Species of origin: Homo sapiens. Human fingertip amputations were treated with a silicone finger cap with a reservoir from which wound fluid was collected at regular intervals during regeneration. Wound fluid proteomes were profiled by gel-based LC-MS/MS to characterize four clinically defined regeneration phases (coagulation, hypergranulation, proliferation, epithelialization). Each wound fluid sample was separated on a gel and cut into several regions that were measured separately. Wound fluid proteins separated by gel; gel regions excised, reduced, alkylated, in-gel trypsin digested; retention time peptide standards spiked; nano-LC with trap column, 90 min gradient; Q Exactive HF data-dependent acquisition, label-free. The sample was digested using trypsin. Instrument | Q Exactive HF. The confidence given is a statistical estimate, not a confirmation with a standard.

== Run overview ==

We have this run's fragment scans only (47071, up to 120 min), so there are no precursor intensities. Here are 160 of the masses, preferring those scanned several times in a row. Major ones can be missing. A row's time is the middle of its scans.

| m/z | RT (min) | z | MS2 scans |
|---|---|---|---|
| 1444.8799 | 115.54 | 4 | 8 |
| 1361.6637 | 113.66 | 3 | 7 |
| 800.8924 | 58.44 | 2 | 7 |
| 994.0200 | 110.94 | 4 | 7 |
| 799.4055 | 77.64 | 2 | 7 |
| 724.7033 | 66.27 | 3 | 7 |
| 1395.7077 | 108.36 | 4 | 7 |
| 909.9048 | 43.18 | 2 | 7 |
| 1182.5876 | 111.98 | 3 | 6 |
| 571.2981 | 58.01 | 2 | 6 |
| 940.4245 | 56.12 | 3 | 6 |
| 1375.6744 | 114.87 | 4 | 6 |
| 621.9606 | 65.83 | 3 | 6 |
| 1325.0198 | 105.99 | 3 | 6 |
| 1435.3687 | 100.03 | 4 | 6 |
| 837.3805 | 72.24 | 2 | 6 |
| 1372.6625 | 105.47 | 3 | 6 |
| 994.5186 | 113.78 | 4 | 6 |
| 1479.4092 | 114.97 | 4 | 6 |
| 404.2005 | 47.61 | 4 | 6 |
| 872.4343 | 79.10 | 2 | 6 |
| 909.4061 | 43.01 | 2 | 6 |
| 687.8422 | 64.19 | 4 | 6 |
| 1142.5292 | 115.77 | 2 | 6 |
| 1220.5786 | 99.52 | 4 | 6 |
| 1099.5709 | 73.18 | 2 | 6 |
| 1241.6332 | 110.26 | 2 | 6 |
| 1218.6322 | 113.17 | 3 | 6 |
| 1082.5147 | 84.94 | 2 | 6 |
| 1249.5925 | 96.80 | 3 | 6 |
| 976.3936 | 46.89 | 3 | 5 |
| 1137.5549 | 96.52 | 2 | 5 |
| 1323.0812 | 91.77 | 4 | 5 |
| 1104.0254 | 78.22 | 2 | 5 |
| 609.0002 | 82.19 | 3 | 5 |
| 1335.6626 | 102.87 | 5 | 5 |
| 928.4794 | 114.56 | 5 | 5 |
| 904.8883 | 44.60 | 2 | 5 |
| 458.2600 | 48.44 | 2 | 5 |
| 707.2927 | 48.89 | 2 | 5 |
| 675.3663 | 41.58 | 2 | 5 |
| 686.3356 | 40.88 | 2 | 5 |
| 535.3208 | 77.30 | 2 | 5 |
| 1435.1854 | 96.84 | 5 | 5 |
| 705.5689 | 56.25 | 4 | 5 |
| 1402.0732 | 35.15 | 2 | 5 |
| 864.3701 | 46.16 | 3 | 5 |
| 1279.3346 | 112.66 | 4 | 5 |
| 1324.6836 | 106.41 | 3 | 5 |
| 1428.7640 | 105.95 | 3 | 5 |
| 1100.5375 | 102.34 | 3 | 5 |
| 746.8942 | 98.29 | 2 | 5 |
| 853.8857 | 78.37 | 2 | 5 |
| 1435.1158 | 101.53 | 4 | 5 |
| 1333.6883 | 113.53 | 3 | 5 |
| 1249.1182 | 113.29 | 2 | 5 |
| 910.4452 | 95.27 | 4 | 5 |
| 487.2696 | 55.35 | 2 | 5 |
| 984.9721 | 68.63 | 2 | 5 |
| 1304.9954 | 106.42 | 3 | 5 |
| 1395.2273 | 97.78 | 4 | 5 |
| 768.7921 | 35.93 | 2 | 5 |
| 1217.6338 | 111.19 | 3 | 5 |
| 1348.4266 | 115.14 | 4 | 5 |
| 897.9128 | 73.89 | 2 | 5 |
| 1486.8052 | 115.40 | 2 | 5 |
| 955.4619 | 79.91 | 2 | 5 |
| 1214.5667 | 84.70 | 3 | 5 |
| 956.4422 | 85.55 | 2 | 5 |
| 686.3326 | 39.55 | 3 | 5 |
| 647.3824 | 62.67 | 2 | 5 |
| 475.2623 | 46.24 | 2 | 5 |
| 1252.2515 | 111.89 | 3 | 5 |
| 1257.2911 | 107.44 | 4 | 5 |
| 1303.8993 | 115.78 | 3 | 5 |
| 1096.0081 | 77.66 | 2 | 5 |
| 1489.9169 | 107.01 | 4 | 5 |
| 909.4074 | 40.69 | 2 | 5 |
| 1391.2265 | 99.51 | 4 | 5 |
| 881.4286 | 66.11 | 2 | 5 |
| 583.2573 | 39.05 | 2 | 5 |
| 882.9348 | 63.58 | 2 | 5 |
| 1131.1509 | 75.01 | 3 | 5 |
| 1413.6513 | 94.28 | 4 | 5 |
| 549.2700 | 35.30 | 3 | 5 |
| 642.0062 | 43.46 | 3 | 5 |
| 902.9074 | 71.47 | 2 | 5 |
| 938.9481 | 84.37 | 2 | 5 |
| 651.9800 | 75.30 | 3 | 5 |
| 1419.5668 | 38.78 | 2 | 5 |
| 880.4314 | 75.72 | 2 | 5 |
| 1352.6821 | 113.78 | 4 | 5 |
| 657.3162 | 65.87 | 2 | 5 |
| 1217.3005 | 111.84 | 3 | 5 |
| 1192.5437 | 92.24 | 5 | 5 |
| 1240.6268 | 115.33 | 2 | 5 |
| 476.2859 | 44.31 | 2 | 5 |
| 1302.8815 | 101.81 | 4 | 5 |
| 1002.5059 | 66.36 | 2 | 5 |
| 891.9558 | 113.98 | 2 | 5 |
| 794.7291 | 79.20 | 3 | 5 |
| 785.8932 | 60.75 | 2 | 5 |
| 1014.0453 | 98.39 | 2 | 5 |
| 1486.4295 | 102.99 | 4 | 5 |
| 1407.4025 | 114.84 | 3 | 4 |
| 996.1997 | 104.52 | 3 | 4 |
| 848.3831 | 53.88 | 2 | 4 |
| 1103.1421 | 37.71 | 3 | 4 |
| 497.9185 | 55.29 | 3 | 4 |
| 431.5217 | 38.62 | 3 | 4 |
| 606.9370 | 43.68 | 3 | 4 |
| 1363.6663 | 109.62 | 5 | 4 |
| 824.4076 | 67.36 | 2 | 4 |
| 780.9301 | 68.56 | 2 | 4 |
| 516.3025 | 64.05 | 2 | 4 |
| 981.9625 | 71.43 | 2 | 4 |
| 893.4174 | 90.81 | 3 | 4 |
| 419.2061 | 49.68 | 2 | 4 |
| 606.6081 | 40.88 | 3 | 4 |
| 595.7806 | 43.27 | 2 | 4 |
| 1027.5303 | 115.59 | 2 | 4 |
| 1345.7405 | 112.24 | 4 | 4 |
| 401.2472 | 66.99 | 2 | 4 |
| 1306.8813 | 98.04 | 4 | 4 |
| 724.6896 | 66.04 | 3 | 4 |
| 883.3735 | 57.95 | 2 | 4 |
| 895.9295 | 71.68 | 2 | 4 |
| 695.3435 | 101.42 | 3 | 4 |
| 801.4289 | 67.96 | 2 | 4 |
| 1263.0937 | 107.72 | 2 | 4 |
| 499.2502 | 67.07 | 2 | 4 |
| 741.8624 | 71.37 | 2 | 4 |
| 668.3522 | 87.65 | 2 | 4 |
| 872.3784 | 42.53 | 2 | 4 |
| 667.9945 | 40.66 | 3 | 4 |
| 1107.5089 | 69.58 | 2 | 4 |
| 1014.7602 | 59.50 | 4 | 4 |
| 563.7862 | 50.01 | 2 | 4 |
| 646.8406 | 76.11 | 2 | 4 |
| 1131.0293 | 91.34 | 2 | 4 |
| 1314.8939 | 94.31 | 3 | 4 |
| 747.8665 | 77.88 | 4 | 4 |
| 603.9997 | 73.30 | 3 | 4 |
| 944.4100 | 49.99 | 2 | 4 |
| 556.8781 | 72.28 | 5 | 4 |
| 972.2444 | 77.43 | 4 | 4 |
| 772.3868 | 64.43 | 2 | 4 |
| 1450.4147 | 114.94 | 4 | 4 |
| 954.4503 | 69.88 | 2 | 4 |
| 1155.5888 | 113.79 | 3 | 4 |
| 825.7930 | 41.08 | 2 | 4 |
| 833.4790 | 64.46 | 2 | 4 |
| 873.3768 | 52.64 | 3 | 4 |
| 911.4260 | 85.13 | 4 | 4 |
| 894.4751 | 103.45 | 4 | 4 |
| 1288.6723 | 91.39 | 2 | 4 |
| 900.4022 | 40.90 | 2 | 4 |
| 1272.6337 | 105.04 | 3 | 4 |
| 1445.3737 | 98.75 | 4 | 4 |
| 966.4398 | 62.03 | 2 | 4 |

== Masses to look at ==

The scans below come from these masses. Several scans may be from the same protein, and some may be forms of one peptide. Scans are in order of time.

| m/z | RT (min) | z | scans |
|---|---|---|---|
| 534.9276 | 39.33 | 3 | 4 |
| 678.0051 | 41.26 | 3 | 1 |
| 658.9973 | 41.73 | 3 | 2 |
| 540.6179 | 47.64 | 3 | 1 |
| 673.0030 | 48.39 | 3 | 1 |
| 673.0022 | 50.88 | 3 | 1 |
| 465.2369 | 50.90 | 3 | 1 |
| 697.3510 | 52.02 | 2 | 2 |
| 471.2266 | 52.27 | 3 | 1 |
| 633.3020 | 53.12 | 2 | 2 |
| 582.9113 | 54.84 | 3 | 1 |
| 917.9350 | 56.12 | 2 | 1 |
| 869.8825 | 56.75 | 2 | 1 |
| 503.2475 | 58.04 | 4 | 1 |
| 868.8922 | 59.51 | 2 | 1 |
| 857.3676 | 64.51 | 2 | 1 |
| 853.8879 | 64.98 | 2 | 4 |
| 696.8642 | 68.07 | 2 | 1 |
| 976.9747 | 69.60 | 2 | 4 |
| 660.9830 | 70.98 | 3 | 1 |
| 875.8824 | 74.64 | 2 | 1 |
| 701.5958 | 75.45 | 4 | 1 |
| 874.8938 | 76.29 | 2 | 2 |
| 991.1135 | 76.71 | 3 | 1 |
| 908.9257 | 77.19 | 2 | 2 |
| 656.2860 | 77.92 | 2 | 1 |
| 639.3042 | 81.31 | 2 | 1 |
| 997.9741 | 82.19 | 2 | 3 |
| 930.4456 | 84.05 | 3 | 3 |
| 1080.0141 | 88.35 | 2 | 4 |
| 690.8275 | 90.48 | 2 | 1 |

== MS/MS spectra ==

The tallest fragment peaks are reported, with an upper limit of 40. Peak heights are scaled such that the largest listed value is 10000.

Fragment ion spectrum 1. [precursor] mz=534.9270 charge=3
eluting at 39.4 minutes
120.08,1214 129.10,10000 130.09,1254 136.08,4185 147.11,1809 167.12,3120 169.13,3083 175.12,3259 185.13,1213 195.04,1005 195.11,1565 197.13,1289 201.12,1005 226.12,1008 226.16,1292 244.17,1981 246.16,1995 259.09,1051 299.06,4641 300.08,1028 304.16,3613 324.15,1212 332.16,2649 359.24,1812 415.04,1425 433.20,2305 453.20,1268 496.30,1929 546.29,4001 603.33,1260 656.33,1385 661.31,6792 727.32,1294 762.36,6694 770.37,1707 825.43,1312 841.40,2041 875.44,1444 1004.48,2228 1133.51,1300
Identified fragments:
mz,ion
136.08,imm Y
175.12,y1
246.16,y2
359.24,y3
496.30,y4
656.33,y5
762.36,b6
770.37,y6
841.40,y7
1004.48,y8
1133.51,y9
ID: KP[+15.9949]VEEYANC[+57.0215]HLAR (likely, 65%)

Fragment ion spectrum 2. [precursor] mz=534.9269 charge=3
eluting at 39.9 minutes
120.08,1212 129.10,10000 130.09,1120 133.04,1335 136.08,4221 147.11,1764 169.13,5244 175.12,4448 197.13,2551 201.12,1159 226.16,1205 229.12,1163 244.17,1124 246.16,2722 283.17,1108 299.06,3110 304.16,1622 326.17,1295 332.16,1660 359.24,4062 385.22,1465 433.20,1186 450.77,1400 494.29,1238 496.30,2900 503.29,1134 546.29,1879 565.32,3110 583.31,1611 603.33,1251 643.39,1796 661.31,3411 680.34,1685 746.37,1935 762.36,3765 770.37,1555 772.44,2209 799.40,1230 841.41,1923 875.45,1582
Identified fragments: no assignments
ID: unidentified

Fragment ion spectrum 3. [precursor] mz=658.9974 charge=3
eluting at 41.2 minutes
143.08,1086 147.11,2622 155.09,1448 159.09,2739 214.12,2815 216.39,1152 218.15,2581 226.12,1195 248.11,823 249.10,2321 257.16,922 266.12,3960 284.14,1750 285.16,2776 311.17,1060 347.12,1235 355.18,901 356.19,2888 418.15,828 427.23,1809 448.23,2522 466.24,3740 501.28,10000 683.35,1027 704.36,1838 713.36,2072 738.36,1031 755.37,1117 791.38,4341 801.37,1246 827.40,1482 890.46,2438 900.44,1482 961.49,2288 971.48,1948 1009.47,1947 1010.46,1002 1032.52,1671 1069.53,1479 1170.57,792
Identified fragments:
mz,ion
147.11,y1
159.09,imm W
218.15,y2
226.12,int PQ
248.11,b2-H2O
249.10,b2-NH3
266.12,b2
284.14,int PW
355.18,int PWA
448.23,b4-H2O
466.24,b4
501.28,y4
713.36,y6
755.37,y14²⁺
827.40,y7
1069.53,y10
1170.57,y11
ID: HQTVPQNTGGKNPDPWAK (near certain, 99%)
Likely also present: WC[+57.0215]AVSEHEATK (2+), giving b2 347.12, b3 418.15, y7 801.37, y8 900.44, y9 971.48

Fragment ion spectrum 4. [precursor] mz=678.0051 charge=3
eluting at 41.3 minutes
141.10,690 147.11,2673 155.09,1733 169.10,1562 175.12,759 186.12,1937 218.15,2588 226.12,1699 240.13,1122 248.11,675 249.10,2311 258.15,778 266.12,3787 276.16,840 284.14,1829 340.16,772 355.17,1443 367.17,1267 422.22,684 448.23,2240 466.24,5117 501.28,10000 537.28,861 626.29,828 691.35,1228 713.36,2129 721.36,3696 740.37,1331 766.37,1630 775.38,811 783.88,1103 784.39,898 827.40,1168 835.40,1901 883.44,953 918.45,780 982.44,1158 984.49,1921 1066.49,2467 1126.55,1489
Compared with scan 3, this peptide measures about 57.02 Da heavier. Recurring here: scan 3's b2, b4, y1, y2, y4, y6 and y7. Shifted by that mass, divided by the ion's charge: scan 3's y10 to 1126.55, y14²⁺ to 783.88.
Identified fragments:
mz,ion
147.11,y1
218.15,y2
226.12,int PQ
248.11,b2-H2O
249.10,b2-NH3
266.12,b2
284.14,int PW
340.16,int PQN
355.17,int PWA
367.17,b3
448.23,b4-H2O
466.24,b4
501.28,y4
691.35,b6
713.36,y6
766.37,b14²⁺
775.38,y14-NH3²⁺
783.88,y14²⁺
827.40,y7
1126.55,y10
ID: HQTVPQNTGGK[+57.0215]NPDPWAK (likely, 70%)

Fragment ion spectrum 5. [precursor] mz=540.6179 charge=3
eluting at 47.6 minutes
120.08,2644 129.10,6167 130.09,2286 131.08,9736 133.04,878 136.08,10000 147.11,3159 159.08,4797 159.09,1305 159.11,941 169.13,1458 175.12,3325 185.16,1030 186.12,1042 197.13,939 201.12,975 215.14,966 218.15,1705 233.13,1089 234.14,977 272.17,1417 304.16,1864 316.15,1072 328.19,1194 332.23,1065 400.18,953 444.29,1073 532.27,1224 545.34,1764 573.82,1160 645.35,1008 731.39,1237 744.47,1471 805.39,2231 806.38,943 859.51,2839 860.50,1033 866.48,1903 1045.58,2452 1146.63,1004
Identified fragments:
mz,ion
129.10,y1-H2O
130.09,y1-NH3
131.08,a2
147.11,y1
159.08,b2
159.09,imm W
316.15,int SDL
332.23,y3
573.82,y9²⁺
731.39,y12²⁺
744.47,y6
859.51,y7
1045.58,y8
1146.63,y9
ID: SASDLTWDNLK[+57.0215]GKK (toss-up, 55%); alternatively SASDLTWDNLKGK[+57.0215]K (long shot, 15%)

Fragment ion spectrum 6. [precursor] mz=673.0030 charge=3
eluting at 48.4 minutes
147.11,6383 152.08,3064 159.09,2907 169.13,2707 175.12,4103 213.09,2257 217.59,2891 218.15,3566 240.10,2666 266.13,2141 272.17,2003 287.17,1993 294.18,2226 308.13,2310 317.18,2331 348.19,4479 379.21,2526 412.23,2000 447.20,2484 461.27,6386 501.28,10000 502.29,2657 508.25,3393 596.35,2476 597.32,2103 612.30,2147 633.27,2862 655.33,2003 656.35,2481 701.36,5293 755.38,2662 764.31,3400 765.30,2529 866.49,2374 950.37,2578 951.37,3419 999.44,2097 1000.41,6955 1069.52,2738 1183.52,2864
Identified fragments:
mz,ion
147.11,y1
152.08,a1
159.09,imm W
218.15,y2
308.13,b2
501.28,y4
508.25,b4
701.36,b13²⁺
755.38,y14²⁺
1069.52,y10
ID: [+42.0106]-HQTVPQNTGGKNPDPWAK (long shot, 30%)

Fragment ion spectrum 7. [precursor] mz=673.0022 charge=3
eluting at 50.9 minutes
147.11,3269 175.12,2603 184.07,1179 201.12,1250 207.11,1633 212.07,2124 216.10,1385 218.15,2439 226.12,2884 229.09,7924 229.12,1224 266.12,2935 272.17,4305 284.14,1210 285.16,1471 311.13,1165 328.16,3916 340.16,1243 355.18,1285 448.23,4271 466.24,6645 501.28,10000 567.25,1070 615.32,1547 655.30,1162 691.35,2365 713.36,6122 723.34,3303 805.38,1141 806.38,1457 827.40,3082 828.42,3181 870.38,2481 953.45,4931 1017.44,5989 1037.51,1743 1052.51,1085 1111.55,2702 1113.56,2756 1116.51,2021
Relative to scan 3, this peptide measures about 42.01 Da heavier. Recurring here: that scan's b2, b4, y1, y2, y4, y6 and y7. Moved by the same mass: that scan's y10 to 1111.55.
Identified fragments:
mz,ion
147.11,y1
201.12,y2-NH3
216.10,int NT
218.15,y2
226.12,int PQ
266.12,b2
284.14,int PW
285.16,int K[+42.0106]N
340.16,int PQN
355.18,int PWA
448.23,b4-H2O
466.24,b4
501.28,y4
567.25,int PDPWA
655.30,y12-NH3²⁺
691.35,b6
713.36,y6
805.38,b7
827.40,y7
1037.51,y9-NH3
1111.55,y10
ID: HQTVPQNTGGK[+42.0106]NPDPWAK (very likely, 90%)

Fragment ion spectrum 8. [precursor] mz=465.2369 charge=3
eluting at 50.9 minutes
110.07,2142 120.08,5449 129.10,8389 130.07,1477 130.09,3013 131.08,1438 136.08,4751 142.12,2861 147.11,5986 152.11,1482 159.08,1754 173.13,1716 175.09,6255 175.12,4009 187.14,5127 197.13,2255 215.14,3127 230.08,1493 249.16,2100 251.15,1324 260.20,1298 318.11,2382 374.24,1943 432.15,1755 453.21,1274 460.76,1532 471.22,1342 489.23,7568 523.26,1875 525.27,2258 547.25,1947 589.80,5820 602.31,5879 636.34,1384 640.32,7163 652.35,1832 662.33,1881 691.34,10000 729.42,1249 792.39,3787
Identified fragments:
mz,ion
129.10,y1-H2O
130.09,y1-NH3
147.11,y1
260.20,y2
374.24,y3
432.15,int W[+15.9949]DN
471.22,b5-H2O
489.23,b5
602.31,b6
691.34,y5
792.39,y6
ID: KSASDLTW[+15.9949]DNLK (likely, 75%)

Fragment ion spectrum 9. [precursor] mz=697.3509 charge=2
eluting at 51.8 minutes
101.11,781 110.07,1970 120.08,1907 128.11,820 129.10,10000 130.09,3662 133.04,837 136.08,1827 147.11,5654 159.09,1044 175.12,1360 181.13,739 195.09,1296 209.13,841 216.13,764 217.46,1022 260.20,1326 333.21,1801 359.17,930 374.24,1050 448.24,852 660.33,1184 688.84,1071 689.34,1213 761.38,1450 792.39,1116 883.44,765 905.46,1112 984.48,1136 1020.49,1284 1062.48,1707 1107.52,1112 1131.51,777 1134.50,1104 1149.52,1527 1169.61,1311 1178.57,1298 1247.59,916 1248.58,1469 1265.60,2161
Identified fragments:
mz,ion
101.11,a1
129.10,y1-H2O
130.09,y1-NH3
147.11,y1
159.09,imm W
216.13,b2
260.20,y2
374.24,y3
688.84,p-NH3²⁺
689.34,p-NH3²⁺ isotope
792.39,y6
1020.49,y8
1107.52,y9
1134.50,b10
1178.57,y10
1247.59,b11
1248.58,y11-NH3
1265.60,y11
ID: KSASDLTW[+15.9949]DNLK (likely, 70%)

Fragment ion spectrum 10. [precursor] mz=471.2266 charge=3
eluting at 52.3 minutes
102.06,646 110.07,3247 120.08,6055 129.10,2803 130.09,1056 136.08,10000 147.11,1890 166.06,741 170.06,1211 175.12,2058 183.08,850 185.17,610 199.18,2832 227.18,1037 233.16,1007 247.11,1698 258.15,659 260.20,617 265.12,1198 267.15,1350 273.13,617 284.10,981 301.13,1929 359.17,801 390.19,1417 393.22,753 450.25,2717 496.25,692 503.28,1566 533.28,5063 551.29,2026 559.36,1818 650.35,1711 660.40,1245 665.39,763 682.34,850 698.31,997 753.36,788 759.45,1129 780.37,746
Identified fragments:
mz,ion
102.06,imm E
120.08,imm F
136.08,imm Y
175.12,y1
247.11,int YT-H2O
258.15,b2
265.12,int YT
267.15,y5-H2O²⁺
393.22,y3
450.25,y4
533.28,y5-H2O
551.29,y5
698.31,b6
753.36,y7-H2O
ID: KEGYYGYTGAFR (near certain, 99%)

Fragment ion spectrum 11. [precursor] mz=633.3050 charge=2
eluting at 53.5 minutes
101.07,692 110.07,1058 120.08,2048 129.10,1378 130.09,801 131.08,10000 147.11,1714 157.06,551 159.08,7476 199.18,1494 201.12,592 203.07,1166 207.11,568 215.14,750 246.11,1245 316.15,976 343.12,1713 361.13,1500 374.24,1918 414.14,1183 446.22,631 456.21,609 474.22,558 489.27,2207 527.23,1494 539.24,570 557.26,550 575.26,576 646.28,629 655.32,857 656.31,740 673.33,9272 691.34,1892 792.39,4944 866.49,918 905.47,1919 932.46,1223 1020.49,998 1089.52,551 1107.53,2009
Identified fragments:
mz,ion
129.10,y1-H2O
130.09,y1-NH3
131.08,a2
147.11,y1
159.08,b2
203.07,int SD
215.14,int LT
246.11,b3
316.15,int SDL
343.12,b4-H2O
361.13,b4
374.24,y3
446.22,a5
456.21,b5-H2O
474.22,b5
489.27,y4
557.26,b6-H2O
575.26,b6
673.33,y5-H2O
691.34,y5
792.39,y6
905.47,y7
1020.49,y8
1089.52,y9-H2O
1107.53,y9
ID: SASDLTW[+15.9949]DNLK (very likely, 90%)

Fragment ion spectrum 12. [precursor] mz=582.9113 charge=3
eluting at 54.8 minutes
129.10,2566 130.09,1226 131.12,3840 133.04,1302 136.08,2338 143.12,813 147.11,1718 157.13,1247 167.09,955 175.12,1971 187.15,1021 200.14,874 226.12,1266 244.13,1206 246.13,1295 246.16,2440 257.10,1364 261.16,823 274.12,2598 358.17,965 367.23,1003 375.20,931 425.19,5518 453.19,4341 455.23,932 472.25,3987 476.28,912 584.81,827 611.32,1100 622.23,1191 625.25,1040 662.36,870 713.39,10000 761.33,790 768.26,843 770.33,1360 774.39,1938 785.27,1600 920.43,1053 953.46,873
Identified fragments:
mz,ion
129.10,y1-H2O
130.09,y1-NH3
133.04,imm C(cam)
147.11,y1
244.13,y2-NH3
246.13,a2
261.16,y2
274.12,b2
358.17,y3-NH3
375.20,y3
455.23,y4-NH3
472.25,y4
622.23,b6
625.25,y5
768.26,y6-NH3
785.27,y6
ID: LC[+57.0215]M[+15.9949]GSGLNLC[+57.0215]EPNNK with an aluminium ion in place of three protons (+23.958 Da); the site is not settled (very likely, 90%)

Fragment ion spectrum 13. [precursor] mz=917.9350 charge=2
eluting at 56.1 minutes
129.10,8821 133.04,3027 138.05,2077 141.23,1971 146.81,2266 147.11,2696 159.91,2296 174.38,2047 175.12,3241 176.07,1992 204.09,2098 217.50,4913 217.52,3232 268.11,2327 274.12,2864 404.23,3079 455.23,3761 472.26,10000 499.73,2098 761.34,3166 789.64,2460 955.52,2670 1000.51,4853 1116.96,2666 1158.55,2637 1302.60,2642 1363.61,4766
Identified fragments:
mz,ion
129.10,y1-H2O
133.04,imm C(cam)
147.11,y1
455.23,y4-NH3
472.26,y4
761.34,y6
1158.55,y10
1302.60,y12
1363.61,b12
ID: KLC[+57.0215]MGSGLNLC[+57.0215]EPNNK (very likely, 90%)

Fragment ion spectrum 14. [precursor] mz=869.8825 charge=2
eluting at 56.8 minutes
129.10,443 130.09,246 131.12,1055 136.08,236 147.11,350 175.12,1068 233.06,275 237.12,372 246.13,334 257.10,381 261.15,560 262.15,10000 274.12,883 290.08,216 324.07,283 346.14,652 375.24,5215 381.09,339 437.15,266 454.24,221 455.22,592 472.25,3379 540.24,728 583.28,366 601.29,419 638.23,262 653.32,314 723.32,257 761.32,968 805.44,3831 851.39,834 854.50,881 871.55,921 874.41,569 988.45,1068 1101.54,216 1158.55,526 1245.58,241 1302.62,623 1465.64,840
Against scan 13, this peptide measures about 96.10 Da lighter. The peaks in common include scan 13's y1, y4, y6, y10 and y12.
Identified fragments:
mz,ion
129.10,y1-H2O
130.09,y1-NH3
147.11,y1
246.13,a2
261.15,y2
274.12,b2
381.09,int C[+57.0215]M[+31.9898]G
437.15,b3
454.24,y4-H2O
455.22,y4-NH3
472.25,y4
583.28,y5-H2O
601.29,y5
638.23,b6
761.32,y6
874.41,y7
988.45,y8
1101.54,y9
1158.55,y10
1245.58,y11
1302.62,y12
1465.64,y13
ID: LC[+57.0215]M[+31.9898]GSGLNLC[+57.0215]EPNNK (very likely, 90%)

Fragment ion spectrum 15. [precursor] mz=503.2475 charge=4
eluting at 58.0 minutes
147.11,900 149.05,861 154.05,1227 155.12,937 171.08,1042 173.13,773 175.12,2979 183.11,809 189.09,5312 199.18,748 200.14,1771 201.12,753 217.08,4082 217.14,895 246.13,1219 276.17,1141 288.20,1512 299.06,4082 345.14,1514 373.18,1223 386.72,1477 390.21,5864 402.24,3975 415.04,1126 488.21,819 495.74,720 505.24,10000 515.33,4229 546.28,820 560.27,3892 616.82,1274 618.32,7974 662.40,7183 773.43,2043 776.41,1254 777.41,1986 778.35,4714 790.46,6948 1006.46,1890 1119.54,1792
Identified fragments: no assignments
ID: no confident match

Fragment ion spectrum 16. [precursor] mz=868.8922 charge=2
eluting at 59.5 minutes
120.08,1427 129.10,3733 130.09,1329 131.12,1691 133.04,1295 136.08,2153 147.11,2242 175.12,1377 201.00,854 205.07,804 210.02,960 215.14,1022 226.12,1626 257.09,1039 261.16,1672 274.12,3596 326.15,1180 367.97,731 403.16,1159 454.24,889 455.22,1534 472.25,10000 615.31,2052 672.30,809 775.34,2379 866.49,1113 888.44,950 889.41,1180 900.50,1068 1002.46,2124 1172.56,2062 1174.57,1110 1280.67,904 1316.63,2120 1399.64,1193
Against scan 12, the neutral mass is about 9.94 Da lighter. Recurring here: scan 12's b2, y1, y2 and y4. Moved by the same mass: that scan's y5 to 615.31, y6 to 775.34.
Identified fragments:
mz,ion
129.10,y1-H2O
130.09,y1-NH3
133.04,imm C(cam)
147.11,y1
205.07,int M[+15.9949]G
261.16,y2
274.12,b2
454.24,y4-H2O
455.22,y4-NH3
472.25,y4
615.31,y5
775.34,y6
1002.46,y8
1172.56,y10
1316.63,y12
ID: LC[+57.0215]M[+15.9949]GSGLNLC[+57.0215]E[+14.0157]PNNK (very likely, 90%)

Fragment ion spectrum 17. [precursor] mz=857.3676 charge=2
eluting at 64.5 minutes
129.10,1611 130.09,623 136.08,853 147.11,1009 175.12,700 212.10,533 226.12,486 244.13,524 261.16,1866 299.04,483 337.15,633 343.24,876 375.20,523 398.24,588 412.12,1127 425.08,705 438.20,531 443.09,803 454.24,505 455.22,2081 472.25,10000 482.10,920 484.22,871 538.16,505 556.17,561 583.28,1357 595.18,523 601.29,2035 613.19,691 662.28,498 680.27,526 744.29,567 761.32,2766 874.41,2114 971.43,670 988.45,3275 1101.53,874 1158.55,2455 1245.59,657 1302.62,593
Compared with scan 16, the neutral mass is about 23.05 Da lighter. The peaks in common include scan 16's y1, y2 and y4.
Identified fragments:
mz,ion
129.10,y1-H2O
130.09,y1-NH3
147.11,y1
212.10,int PN
244.13,y2-NH3
261.16,y2
299.04,int C[+47.9847]M[+15.9949]
375.20,y3
398.24,int GLNL
412.12,b3
443.09,int C[+47.9847]M[+15.9949]GS
454.24,y4-H2O
455.22,y4-NH3
472.25,y4
538.16,b5-H2O
556.17,b5
583.28,y5-H2O
595.18,b6-H2O
601.29,y5
613.19,b6
662.28,b7-CH4SO
744.29,y6-NH3
761.32,y6
874.41,y7
971.43,y8-NH3
988.45,y8
1101.53,y9
1158.55,y10
1245.59,y11
1302.62,y12
ID: LC[+47.9847]M[+15.9949]GSGLNLC[+57.0215]EPNNK (very likely, 90%)

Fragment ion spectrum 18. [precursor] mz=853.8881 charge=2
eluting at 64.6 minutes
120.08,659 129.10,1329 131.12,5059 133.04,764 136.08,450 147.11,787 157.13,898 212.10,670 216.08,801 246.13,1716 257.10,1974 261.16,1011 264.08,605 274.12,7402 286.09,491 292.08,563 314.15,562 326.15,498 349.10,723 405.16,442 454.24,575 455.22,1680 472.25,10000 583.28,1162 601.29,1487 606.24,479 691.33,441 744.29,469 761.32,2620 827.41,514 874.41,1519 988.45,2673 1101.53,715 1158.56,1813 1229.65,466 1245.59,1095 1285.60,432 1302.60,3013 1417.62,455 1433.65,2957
Compared with scan 14, the neutral mass is about 31.99 Da lighter. Recurring here: that scan's y5, y6, y7, y8, y9, y10, y11 and y12. Shifted by that mass: scan 14's b3 to 405.16, b6 to 606.24, y13 to 1433.65.
Identified fragments:
mz,ion
129.10,y1-H2O
133.04,imm C(cam)
147.11,y1
212.10,int PN
246.13,a2
261.16,y2
264.08,int C[+57.0215]M-CO
274.12,b2
292.08,int C[+57.0215]M
326.15,int PNN
349.10,int C[+57.0215]MG
405.16,b3
454.24,y4-H2O
455.22,y4-NH3
472.25,y4
583.28,y5-H2O
601.29,y5
606.24,b6
744.29,y6-NH3
761.32,y6
874.41,y7
988.45,y8
1101.53,y9
1158.56,y10
1245.59,y11
1302.60,y12
1433.65,y13
ID: LC[+57.0215]MGSGLNLC[+57.0215]EPNNK (near certain, 99%)

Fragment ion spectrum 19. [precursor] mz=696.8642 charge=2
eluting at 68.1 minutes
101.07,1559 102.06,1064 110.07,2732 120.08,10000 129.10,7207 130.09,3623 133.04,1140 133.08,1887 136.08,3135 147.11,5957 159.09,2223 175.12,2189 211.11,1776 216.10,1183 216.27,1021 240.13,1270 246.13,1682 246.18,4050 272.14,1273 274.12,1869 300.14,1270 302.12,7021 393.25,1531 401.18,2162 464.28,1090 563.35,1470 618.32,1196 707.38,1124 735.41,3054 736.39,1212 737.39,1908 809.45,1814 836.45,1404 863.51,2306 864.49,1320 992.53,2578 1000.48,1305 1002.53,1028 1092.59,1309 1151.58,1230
Identified fragments:
mz,ion
102.06,imm E
120.08,imm F
129.10,y1-H2O
130.09,y1-NH3
133.04,imm C(cam)
147.11,y1
246.18,y2
274.12,a2
302.12,b2
393.25,y3
401.18,b3
464.28,y4
563.35,y5
735.41,y7
863.51,y8
992.53,y9
1000.48,b9
ID: [+27.9949]-C[+57.0215]LVEKGDVAFVK (very likely, 85%)

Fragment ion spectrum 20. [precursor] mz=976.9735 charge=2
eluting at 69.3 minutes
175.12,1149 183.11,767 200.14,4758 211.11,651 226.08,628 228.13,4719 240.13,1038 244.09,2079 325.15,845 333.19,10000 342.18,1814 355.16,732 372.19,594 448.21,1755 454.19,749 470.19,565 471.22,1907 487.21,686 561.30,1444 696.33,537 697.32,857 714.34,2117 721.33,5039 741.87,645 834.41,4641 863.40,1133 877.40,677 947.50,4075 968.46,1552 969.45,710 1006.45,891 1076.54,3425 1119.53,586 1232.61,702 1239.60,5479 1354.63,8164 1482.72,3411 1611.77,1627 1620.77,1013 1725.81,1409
Identified fragments:
mz,ion
175.12,y1
200.14,a2
211.11,b2-NH3
226.08,int NE-H2O
228.13,b2
244.09,int NE
325.15,b3-NH3
333.19,y3
342.18,b3
372.19,int NEK
448.21,y4
454.19,b4-NH3
471.22,b4
487.21,int NEKD
561.30,y5
696.33,b6-H2O
697.32,b6-NH3
714.34,b6
721.33,y6
741.87,y12²⁺
834.41,y7
863.40,y14²⁺
877.40,b7
947.50,y8
968.46,p-NH3²⁺
1006.45,b8
1076.54,y9
1119.53,b9
1232.61,b10
1239.60,y10
1354.63,y11
1482.72,y12
1611.77,y13
1725.81,y14
ID: NLNEKDYELLC[+57.0215]LDGTR (near certain, 99%)

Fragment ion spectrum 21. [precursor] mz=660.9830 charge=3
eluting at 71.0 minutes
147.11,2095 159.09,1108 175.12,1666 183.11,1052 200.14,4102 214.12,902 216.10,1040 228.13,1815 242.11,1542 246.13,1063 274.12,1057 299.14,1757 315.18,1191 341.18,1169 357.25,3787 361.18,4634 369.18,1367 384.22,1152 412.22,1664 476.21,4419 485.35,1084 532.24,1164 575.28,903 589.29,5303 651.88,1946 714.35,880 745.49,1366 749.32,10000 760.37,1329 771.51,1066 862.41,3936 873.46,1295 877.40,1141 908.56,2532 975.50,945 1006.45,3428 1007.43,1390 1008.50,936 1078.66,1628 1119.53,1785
Against scan 20, this peptide measures about 27.99 Da heavier. Shared peaks include that scan's b2, b6, b7, b8, b9 and y1. Moved by the same mass: scan 20's y3 to 361.18, y4 to 476.21, y5 to 589.29, y6 to 749.32, y7 to 862.41.
Identified fragments:
mz,ion
175.12,y1
200.14,a2
228.13,b2
246.13,int LC[+57.0215]-CO
274.12,int LC[+57.0215]
361.18,y3
476.21,y4
589.29,y5
714.35,b6
749.32,y6
862.41,y7
877.40,b7
975.50,y8
1006.45,b8
1119.53,b9
ID: NLNEKDYELLC[+57.0215]LDGT[+27.9949]R (very likely, 85%)

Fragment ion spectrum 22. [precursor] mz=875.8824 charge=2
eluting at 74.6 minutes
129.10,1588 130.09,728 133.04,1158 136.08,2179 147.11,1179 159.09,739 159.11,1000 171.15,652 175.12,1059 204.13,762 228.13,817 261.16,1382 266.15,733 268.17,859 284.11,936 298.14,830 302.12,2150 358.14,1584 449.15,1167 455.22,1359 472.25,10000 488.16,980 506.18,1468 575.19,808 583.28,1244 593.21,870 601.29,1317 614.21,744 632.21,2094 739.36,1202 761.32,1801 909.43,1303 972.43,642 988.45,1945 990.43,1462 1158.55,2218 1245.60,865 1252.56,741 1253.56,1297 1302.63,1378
Relative to scan 12, the neutral mass is about 4.04 Da heavier. Shared peaks include that scan's y1, y2 and y4.
Identified fragments:
mz,ion
129.10,y1-H2O
130.09,y1-NH3
133.04,imm C(cam)
147.11,y1
228.13,int LN
261.16,y2
284.11,b2-H2O
302.12,b2
449.15,b3
455.22,y4-NH3
472.25,y4
488.16,b4-H2O
506.18,b4
575.19,b5-H2O
583.28,y5-H2O
593.21,b5
601.29,y5
632.21,b6-H2O
761.32,y6
972.43,b9-H2O
988.45,y8
990.43,b9
1158.55,y10
1245.60,y11
1302.63,y12
ID: [+27.9949]-LC[+57.0215]M[+15.9949]GSGLNLC[+57.0215]EPNNK (very likely, 85%)

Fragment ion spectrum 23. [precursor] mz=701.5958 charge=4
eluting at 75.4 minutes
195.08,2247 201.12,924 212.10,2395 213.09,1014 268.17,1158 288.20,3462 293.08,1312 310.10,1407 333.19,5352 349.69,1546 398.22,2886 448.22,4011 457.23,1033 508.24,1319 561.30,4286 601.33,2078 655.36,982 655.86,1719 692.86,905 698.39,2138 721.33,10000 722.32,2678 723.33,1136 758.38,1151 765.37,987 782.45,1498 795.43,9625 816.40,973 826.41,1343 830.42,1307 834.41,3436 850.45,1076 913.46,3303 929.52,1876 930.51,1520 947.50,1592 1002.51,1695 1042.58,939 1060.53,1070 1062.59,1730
Identified fragments:
mz,ion
195.08,b2-NH3
212.10,b2
213.09,int PD
310.10,b3-NH3
333.19,y3
448.22,y4
561.30,y5
721.33,y6
816.40,y7-H2O
834.41,y7
947.50,y8
ID: NPDPWAK[+42.0470]NLNEKDYELLC[+57.0215]LDGTR (long shot, 20%); alternatively NPDPWAKNLNEK[+42.0470]DYELLC[+57.0215]LDGTR (long shot, 15%)

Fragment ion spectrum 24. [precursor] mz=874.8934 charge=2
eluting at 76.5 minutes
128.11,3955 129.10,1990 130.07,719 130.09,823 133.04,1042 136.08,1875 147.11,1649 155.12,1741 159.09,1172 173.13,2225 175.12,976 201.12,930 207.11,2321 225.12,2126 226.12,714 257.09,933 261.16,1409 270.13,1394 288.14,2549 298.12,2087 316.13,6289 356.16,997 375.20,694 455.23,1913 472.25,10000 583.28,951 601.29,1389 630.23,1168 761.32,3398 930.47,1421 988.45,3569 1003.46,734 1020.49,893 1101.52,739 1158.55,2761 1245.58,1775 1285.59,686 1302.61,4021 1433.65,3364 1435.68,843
Relative to scan 18, this peptide measures about 42.01 Da heavier. Shared peaks include scan 18's y2, y4, y5, y9, y10, y11, y12 and y13. Moved by the same mass: scan 18's b2 to 316.13.
Identified fragments:
mz,ion
128.11,a1
129.10,y1-H2O
130.09,y1-NH3
133.04,imm C(cam)
147.11,y1
261.16,y2
288.14,a2
298.12,b2-H2O
316.13,b2
375.20,y3
455.23,y4-NH3
472.25,y4
583.28,y5-H2O
601.29,y5
630.23,b6-H2O
761.32,b7
988.45,b9
1101.52,y9
1158.55,y10
1245.58,y11
1285.59,y12-NH3
1302.61,y12
1433.65,y13
ID: [+42.0106]-LC[+57.0215]MGSGLNLC[+57.0215]EPNNK (very likely, 85%)

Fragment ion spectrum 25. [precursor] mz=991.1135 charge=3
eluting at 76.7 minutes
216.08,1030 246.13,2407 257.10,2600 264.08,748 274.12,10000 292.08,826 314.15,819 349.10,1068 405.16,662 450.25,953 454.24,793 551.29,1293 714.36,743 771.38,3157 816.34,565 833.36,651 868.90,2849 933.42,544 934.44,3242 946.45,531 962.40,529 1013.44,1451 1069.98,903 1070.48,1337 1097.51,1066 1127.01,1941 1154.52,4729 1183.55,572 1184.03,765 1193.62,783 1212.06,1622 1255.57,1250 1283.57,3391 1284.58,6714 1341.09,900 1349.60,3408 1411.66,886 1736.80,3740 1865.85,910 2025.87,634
Compared with scan 18, the neutral mass is about 1264.56 Da heavier. Shared peaks include scan 18's b2 and b3. Shifted by that mass: scan 18's y1 to 1411.66 (y12 here), y4 to 1736.80 (y15 here), y5 to 1865.85 (y16 here), y6 to 2025.87 (y17 here).
Identified fragments:
mz,ion
246.13,a2
264.08,int C[+57.0215]M-CO
274.12,b2
292.08,int C[+57.0215]M
349.10,int C[+57.0215]MG
405.16,b3
450.25,y4
454.24,int PNNK
551.29,y5
714.36,y6
771.38,y7
816.34,b8-NH3
833.36,b8
868.90,y15²⁺
933.42,y16²⁺
934.44,y8
946.45,b9
1013.44,y17²⁺
1069.98,y18²⁺
1070.48,y18²⁺ isotope
1097.51,y9
1127.01,y19²⁺
1154.52,y10
1183.55,y20²⁺
1212.06,y21²⁺
1255.57,y22²⁺
1283.57,y11
1341.09,y24-NH3²⁺
1349.60,y24²⁺
1411.66,y12
1736.80,y15
1865.85,y16
2025.87,y17
ID: LC[+57.0215]MGSGLNLC[+57.0215]EPNNKEGYYGYTGAFR (near certain, 99%)

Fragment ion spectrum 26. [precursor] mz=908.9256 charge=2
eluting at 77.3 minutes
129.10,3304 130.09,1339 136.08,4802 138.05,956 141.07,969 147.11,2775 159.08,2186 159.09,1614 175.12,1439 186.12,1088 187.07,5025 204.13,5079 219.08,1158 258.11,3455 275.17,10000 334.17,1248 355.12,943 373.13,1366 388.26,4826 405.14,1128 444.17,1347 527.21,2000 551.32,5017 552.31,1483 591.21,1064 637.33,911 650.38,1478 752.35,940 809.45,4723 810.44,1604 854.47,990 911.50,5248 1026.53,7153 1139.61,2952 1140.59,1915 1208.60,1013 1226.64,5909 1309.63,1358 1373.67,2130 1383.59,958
Identified fragments:
mz,ion
129.10,y1-H2O
130.09,y1-NH3
136.08,imm Y
147.11,y1
159.08,a2
186.12,y2-H2O
187.07,b2
204.13,y2
219.08,int AM[+15.9949]
258.11,b3
275.17,y3
355.12,b4-H2O
373.13,b4
388.26,y4
444.17,b5
527.21,b6-CH4SO
551.32,y5
591.21,b6
650.38,y6
854.47,y8
911.50,y9
1026.53,y10
1139.61,y11
1226.64,y12
1373.67,y13
ID: GEADAM[+15.9949]SLDGGFVYIAGK (near certain, 99%)

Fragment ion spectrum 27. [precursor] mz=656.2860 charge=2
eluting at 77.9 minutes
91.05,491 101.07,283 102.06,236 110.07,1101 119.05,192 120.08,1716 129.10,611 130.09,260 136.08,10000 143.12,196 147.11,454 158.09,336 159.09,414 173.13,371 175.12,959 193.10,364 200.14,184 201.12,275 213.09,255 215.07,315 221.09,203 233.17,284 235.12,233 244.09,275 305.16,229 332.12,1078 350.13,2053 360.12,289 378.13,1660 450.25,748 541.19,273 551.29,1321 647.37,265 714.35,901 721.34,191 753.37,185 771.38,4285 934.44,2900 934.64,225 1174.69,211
Relative to scan 10, the neutral mass is about 100.10 Da lighter. The peaks in common include scan 10's y1, y4 and y5.
Identified fragments:
mz,ion
102.06,imm E
120.08,imm F
136.08,imm Y
158.09,y1-NH3
175.12,y1
193.10,int GY-CO
215.07,b2
221.09,int GY
305.16,y2-NH3
350.13,a3
360.12,b3-H2O
378.13,b3
450.25,y4
541.19,b4
551.29,y5
714.35,y6
753.37,y7-H2O
771.38,y7
934.44,y8
ID: [+27.9949]-EGYYGYTGAFR (very likely, 85%)

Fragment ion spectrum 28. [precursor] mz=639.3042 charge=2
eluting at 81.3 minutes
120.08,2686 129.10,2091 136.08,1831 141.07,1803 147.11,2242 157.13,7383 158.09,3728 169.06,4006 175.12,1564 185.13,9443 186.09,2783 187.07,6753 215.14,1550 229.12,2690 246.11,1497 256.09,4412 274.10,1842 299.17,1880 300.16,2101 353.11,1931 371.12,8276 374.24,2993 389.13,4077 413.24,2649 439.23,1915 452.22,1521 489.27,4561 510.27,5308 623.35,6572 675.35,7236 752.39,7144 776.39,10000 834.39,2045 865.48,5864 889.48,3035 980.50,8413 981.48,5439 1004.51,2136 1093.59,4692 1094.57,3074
Against scan 11, this peptide measures about 12.00 Da heavier. Shared peaks include scan 11's y1, y3 and y4.
Identified fragments:
mz,ion
129.10,y1-H2O
147.11,y1
169.06,b2-H2O
187.07,b2
246.11,a3
256.09,b3-H2O
274.10,b3
371.12,b4-H2O
374.24,y3
389.13,b4
489.27,y4
675.35,y5
776.39,y6
889.48,y7
1004.51,y8
ID: [+27.9949]-SASDLTWDNLK (very likely, 90%)

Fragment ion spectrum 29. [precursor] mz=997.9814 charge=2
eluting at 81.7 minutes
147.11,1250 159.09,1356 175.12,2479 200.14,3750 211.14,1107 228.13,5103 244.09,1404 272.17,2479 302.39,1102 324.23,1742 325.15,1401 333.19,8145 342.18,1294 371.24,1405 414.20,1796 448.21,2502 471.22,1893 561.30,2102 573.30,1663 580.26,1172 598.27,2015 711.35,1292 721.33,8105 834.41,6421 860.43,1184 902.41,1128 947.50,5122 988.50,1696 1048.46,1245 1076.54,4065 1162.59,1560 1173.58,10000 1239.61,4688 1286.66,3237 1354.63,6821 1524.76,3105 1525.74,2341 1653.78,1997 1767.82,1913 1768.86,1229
Compared with scan 20, the neutral mass is about 42.02 Da heavier. Shared peaks include that scan's y4, y5, y6, y7, y8, y9, y10 and y11. Shifted by that mass: scan 20's b8 to 1048.46, y13 to 1653.78, y14 to 1767.82.
Identified fragments:
mz,ion
175.12,y1
200.14,a2
228.13,b2
244.09,int NE
325.15,b3-NH3
333.19,y3
342.18,b3
414.20,int NEK[+42.0106]
448.21,y4
471.22,b4
561.30,y5
721.33,y6
834.41,y7
902.41,b15-NH3²⁺
947.50,y8
1048.46,b8
1076.54,y9
1239.61,y10
1354.63,y11
1653.78,y13
1767.82,y14
ID: NLNEK[+42.0106]DYELLC[+57.0215]LDGTR (very likely, 90%)

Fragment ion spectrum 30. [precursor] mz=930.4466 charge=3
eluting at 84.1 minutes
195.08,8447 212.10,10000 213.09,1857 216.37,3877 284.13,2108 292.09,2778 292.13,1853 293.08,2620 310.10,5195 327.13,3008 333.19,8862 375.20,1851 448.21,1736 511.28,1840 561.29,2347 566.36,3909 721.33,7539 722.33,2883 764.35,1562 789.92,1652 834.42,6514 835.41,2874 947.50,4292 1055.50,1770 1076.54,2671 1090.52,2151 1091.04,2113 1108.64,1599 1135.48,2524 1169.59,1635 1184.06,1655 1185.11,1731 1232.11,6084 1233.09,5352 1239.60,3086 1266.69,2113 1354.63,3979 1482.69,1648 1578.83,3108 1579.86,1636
Identified fragments:
mz,ion
195.08,b2-NH3
212.10,b2
213.09,int PD
310.10,b3-NH3
327.13,b3
333.19,y3
448.21,y4
561.29,y5
721.33,y6
834.42,y7
947.50,y8
1076.54,y9
1090.52,y18²⁺
1232.11,y20²⁺
1239.60,y10
1354.63,y11
ID: NPDPWAKNLNEK[+27.9949]DYELLC[+57.0215]LDGTR (toss-up, 45%); alternatively NPDPWAK[+27.9949]NLNEKDYELLC[+57.0215]LDGTR (toss-up, 45%)

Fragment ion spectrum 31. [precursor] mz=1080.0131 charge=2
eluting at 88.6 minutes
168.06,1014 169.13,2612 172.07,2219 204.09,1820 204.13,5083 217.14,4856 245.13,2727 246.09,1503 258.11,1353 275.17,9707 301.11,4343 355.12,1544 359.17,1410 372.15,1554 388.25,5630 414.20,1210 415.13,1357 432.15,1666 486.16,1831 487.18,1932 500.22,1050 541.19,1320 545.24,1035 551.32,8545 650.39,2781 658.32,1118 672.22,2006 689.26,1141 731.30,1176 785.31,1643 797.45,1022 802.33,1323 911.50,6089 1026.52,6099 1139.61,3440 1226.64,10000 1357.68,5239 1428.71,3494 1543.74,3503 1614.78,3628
Relative to scan 26, the neutral mass is about 342.17 Da heavier. Recurring here: scan 26's y3, y4, y5, y6, y9, y10, y11 and y12.
Identified fragments:
mz,ion
172.07,int NG
204.13,y2
217.14,a2
245.13,b2
246.09,int MN
258.11,int GEA
275.17,y3
301.11,int NGE
359.17,b3
372.15,int NGEA
388.25,y4
432.15,int MNGE
545.24,b5
551.32,y5
650.39,y6
731.30,b7
785.31,b8-NH3
797.45,y7
802.33,b8
911.50,y9
1026.52,y10
1139.61,y11
1226.64,y12
1357.68,y13
1428.71,y14
1543.74,y15
1614.78,y16
ID: IMNGEADAMSLDGGFVYIAGK (near certain, 99%)

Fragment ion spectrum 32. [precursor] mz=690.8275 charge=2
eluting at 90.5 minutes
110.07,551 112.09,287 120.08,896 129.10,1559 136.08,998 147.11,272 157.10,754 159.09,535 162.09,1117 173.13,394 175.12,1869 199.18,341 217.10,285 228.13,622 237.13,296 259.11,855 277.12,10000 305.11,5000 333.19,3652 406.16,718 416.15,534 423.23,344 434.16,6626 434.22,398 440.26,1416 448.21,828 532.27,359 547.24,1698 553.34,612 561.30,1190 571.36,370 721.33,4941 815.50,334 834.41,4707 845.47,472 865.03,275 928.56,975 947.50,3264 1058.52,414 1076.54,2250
Compared with scan 20, this peptide measures about 572.29 Da lighter. The peaks in common include scan 20's y1, y3, y4, y5, y6, y7, y8 and y9. Shifted by that mass: that scan's b7 to 305.11 (b2 here), b8 to 434.16 (b3 here), b9 to 547.24 (b4 here).
Identified fragments:
mz,ion
112.09,imm R-NH3
136.08,imm Y
175.12,y1
277.12,a2
305.11,b2
333.19,y3
406.16,a3
416.15,b3-H2O
434.16,b3
448.21,y4
547.24,b4
561.30,y5
721.33,y6
834.41,y7
947.50,y8
1058.52,y9-H2O
1076.54,y9
ID: [+26.0157]-DYELLC[+57.0215]LDGTR (likely, 80%)

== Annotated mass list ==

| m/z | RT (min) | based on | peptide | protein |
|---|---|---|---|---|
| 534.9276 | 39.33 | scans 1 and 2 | KP[+15.9949]VEEYANC[+57.0215]HLAR (uncertain) | TF, if the peptide is right |
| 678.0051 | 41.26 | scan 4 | HQTVPQNTGGK[+57.0215]NPDPWAK (uncertain) | TF, if the peptide is right |
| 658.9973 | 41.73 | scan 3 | HQTVPQNTGGKNPDPWAK | TF |
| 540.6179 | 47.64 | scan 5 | SASDLTWDNLK[+57.0215]GKK (uncertain) | TF, if the peptide is right |
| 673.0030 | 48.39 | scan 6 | [+42.0106]-HQTVPQNTGGKNPDPWAK (only a guess) | TF, if the peptide is right |
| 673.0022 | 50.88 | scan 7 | HQTVPQNTGGK[+42.0106]NPDPWAK | TF |
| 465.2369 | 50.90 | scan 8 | KSASDLTW[+15.9949]DNLK (uncertain) | TF, if the peptide is right |
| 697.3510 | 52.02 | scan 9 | KSASDLTW[+15.9949]DNLK (uncertain) | TF, if the peptide is right |
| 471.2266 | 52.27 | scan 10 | KEGYYGYTGAFR | TF |
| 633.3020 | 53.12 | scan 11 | SASDLTW[+15.9949]DNLK | TF |
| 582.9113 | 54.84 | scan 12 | LC[+57.0215]M[+15.9949]GSGLNLC[+57.0215]EPNNK with an aluminium ion in place of three protons (+23.958 Da) (unlocalised) | TF |
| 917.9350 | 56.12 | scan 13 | KLC[+57.0215]MGSGLNLC[+57.0215]EPNNK | TF |
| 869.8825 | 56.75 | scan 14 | LC[+57.0215]M[+31.9898]GSGLNLC[+57.0215]EPNNK | TF |
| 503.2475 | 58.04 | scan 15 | unknown | - |
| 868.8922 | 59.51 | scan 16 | LC[+57.0215]M[+15.9949]GSGLNLC[+57.0215]E[+14.0157]PNNK | TF |
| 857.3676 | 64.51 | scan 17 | LC[+47.9847]M[+15.9949]GSGLNLC[+57.0215]EPNNK | TF |
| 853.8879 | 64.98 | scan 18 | LC[+57.0215]MGSGLNLC[+57.0215]EPNNK | TF |
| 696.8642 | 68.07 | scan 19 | [+27.9949]-C[+57.0215]LVEKGDVAFVK | TF |
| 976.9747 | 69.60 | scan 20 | NLNEKDYELLC[+57.0215]LDGTR | TF |
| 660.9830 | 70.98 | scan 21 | NLNEKDYELLC[+57.0215]LDGT[+27.9949]R | TF |
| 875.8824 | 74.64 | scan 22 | [+27.9949]-LC[+57.0215]M[+15.9949]GSGLNLC[+57.0215]EPNNK | TF |
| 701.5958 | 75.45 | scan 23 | NPDPWAK[+42.0470]NLNEKDYELLC[+57.0215]LDGTR (only a guess) | TF, if the peptide is right |
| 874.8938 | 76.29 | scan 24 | [+42.0106]-LC[+57.0215]MGSGLNLC[+57.0215]EPNNK | TF |
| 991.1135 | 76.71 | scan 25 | LC[+57.0215]MGSGLNLC[+57.0215]EPNNKEGYYGYTGAFR | TF |
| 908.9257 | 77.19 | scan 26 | GEADAM[+15.9949]SLDGGFVYIAGK | TF |
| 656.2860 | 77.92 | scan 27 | [+27.9949]-EGYYGYTGAFR | TF |
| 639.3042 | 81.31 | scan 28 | [+27.9949]-SASDLTWDNLK | TF |
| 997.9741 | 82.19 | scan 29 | NLNEK[+42.0106]DYELLC[+57.0215]LDGTR | TF |
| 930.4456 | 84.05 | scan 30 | NPDPWAKNLNEK[+27.9949]DYELLC[+57.0215]LDGTR (site uncertain) | TF |
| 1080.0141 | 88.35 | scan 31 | IMNGEADAMSLDGGFVYIAGK | TF |
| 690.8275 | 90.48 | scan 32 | [+26.0157]-DYELLC[+57.0215]LDGTR (uncertain) | TF, if the peptide is right |

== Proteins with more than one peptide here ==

- Scans 3, 7, 10, 11, 12, 13, 14, 16, 17, 18, 19, 20, 21, 22, 24, 25, 26, 27, 28, 29, 30 and 31: 12 peptides of Serotransferrin (TF, P02787). These scans cover residues 400-420, 454-464 and 515-587 of its 698 residues. Scans 1, 4, 5, 6, 8, 9, 23 and 32 may belong here too.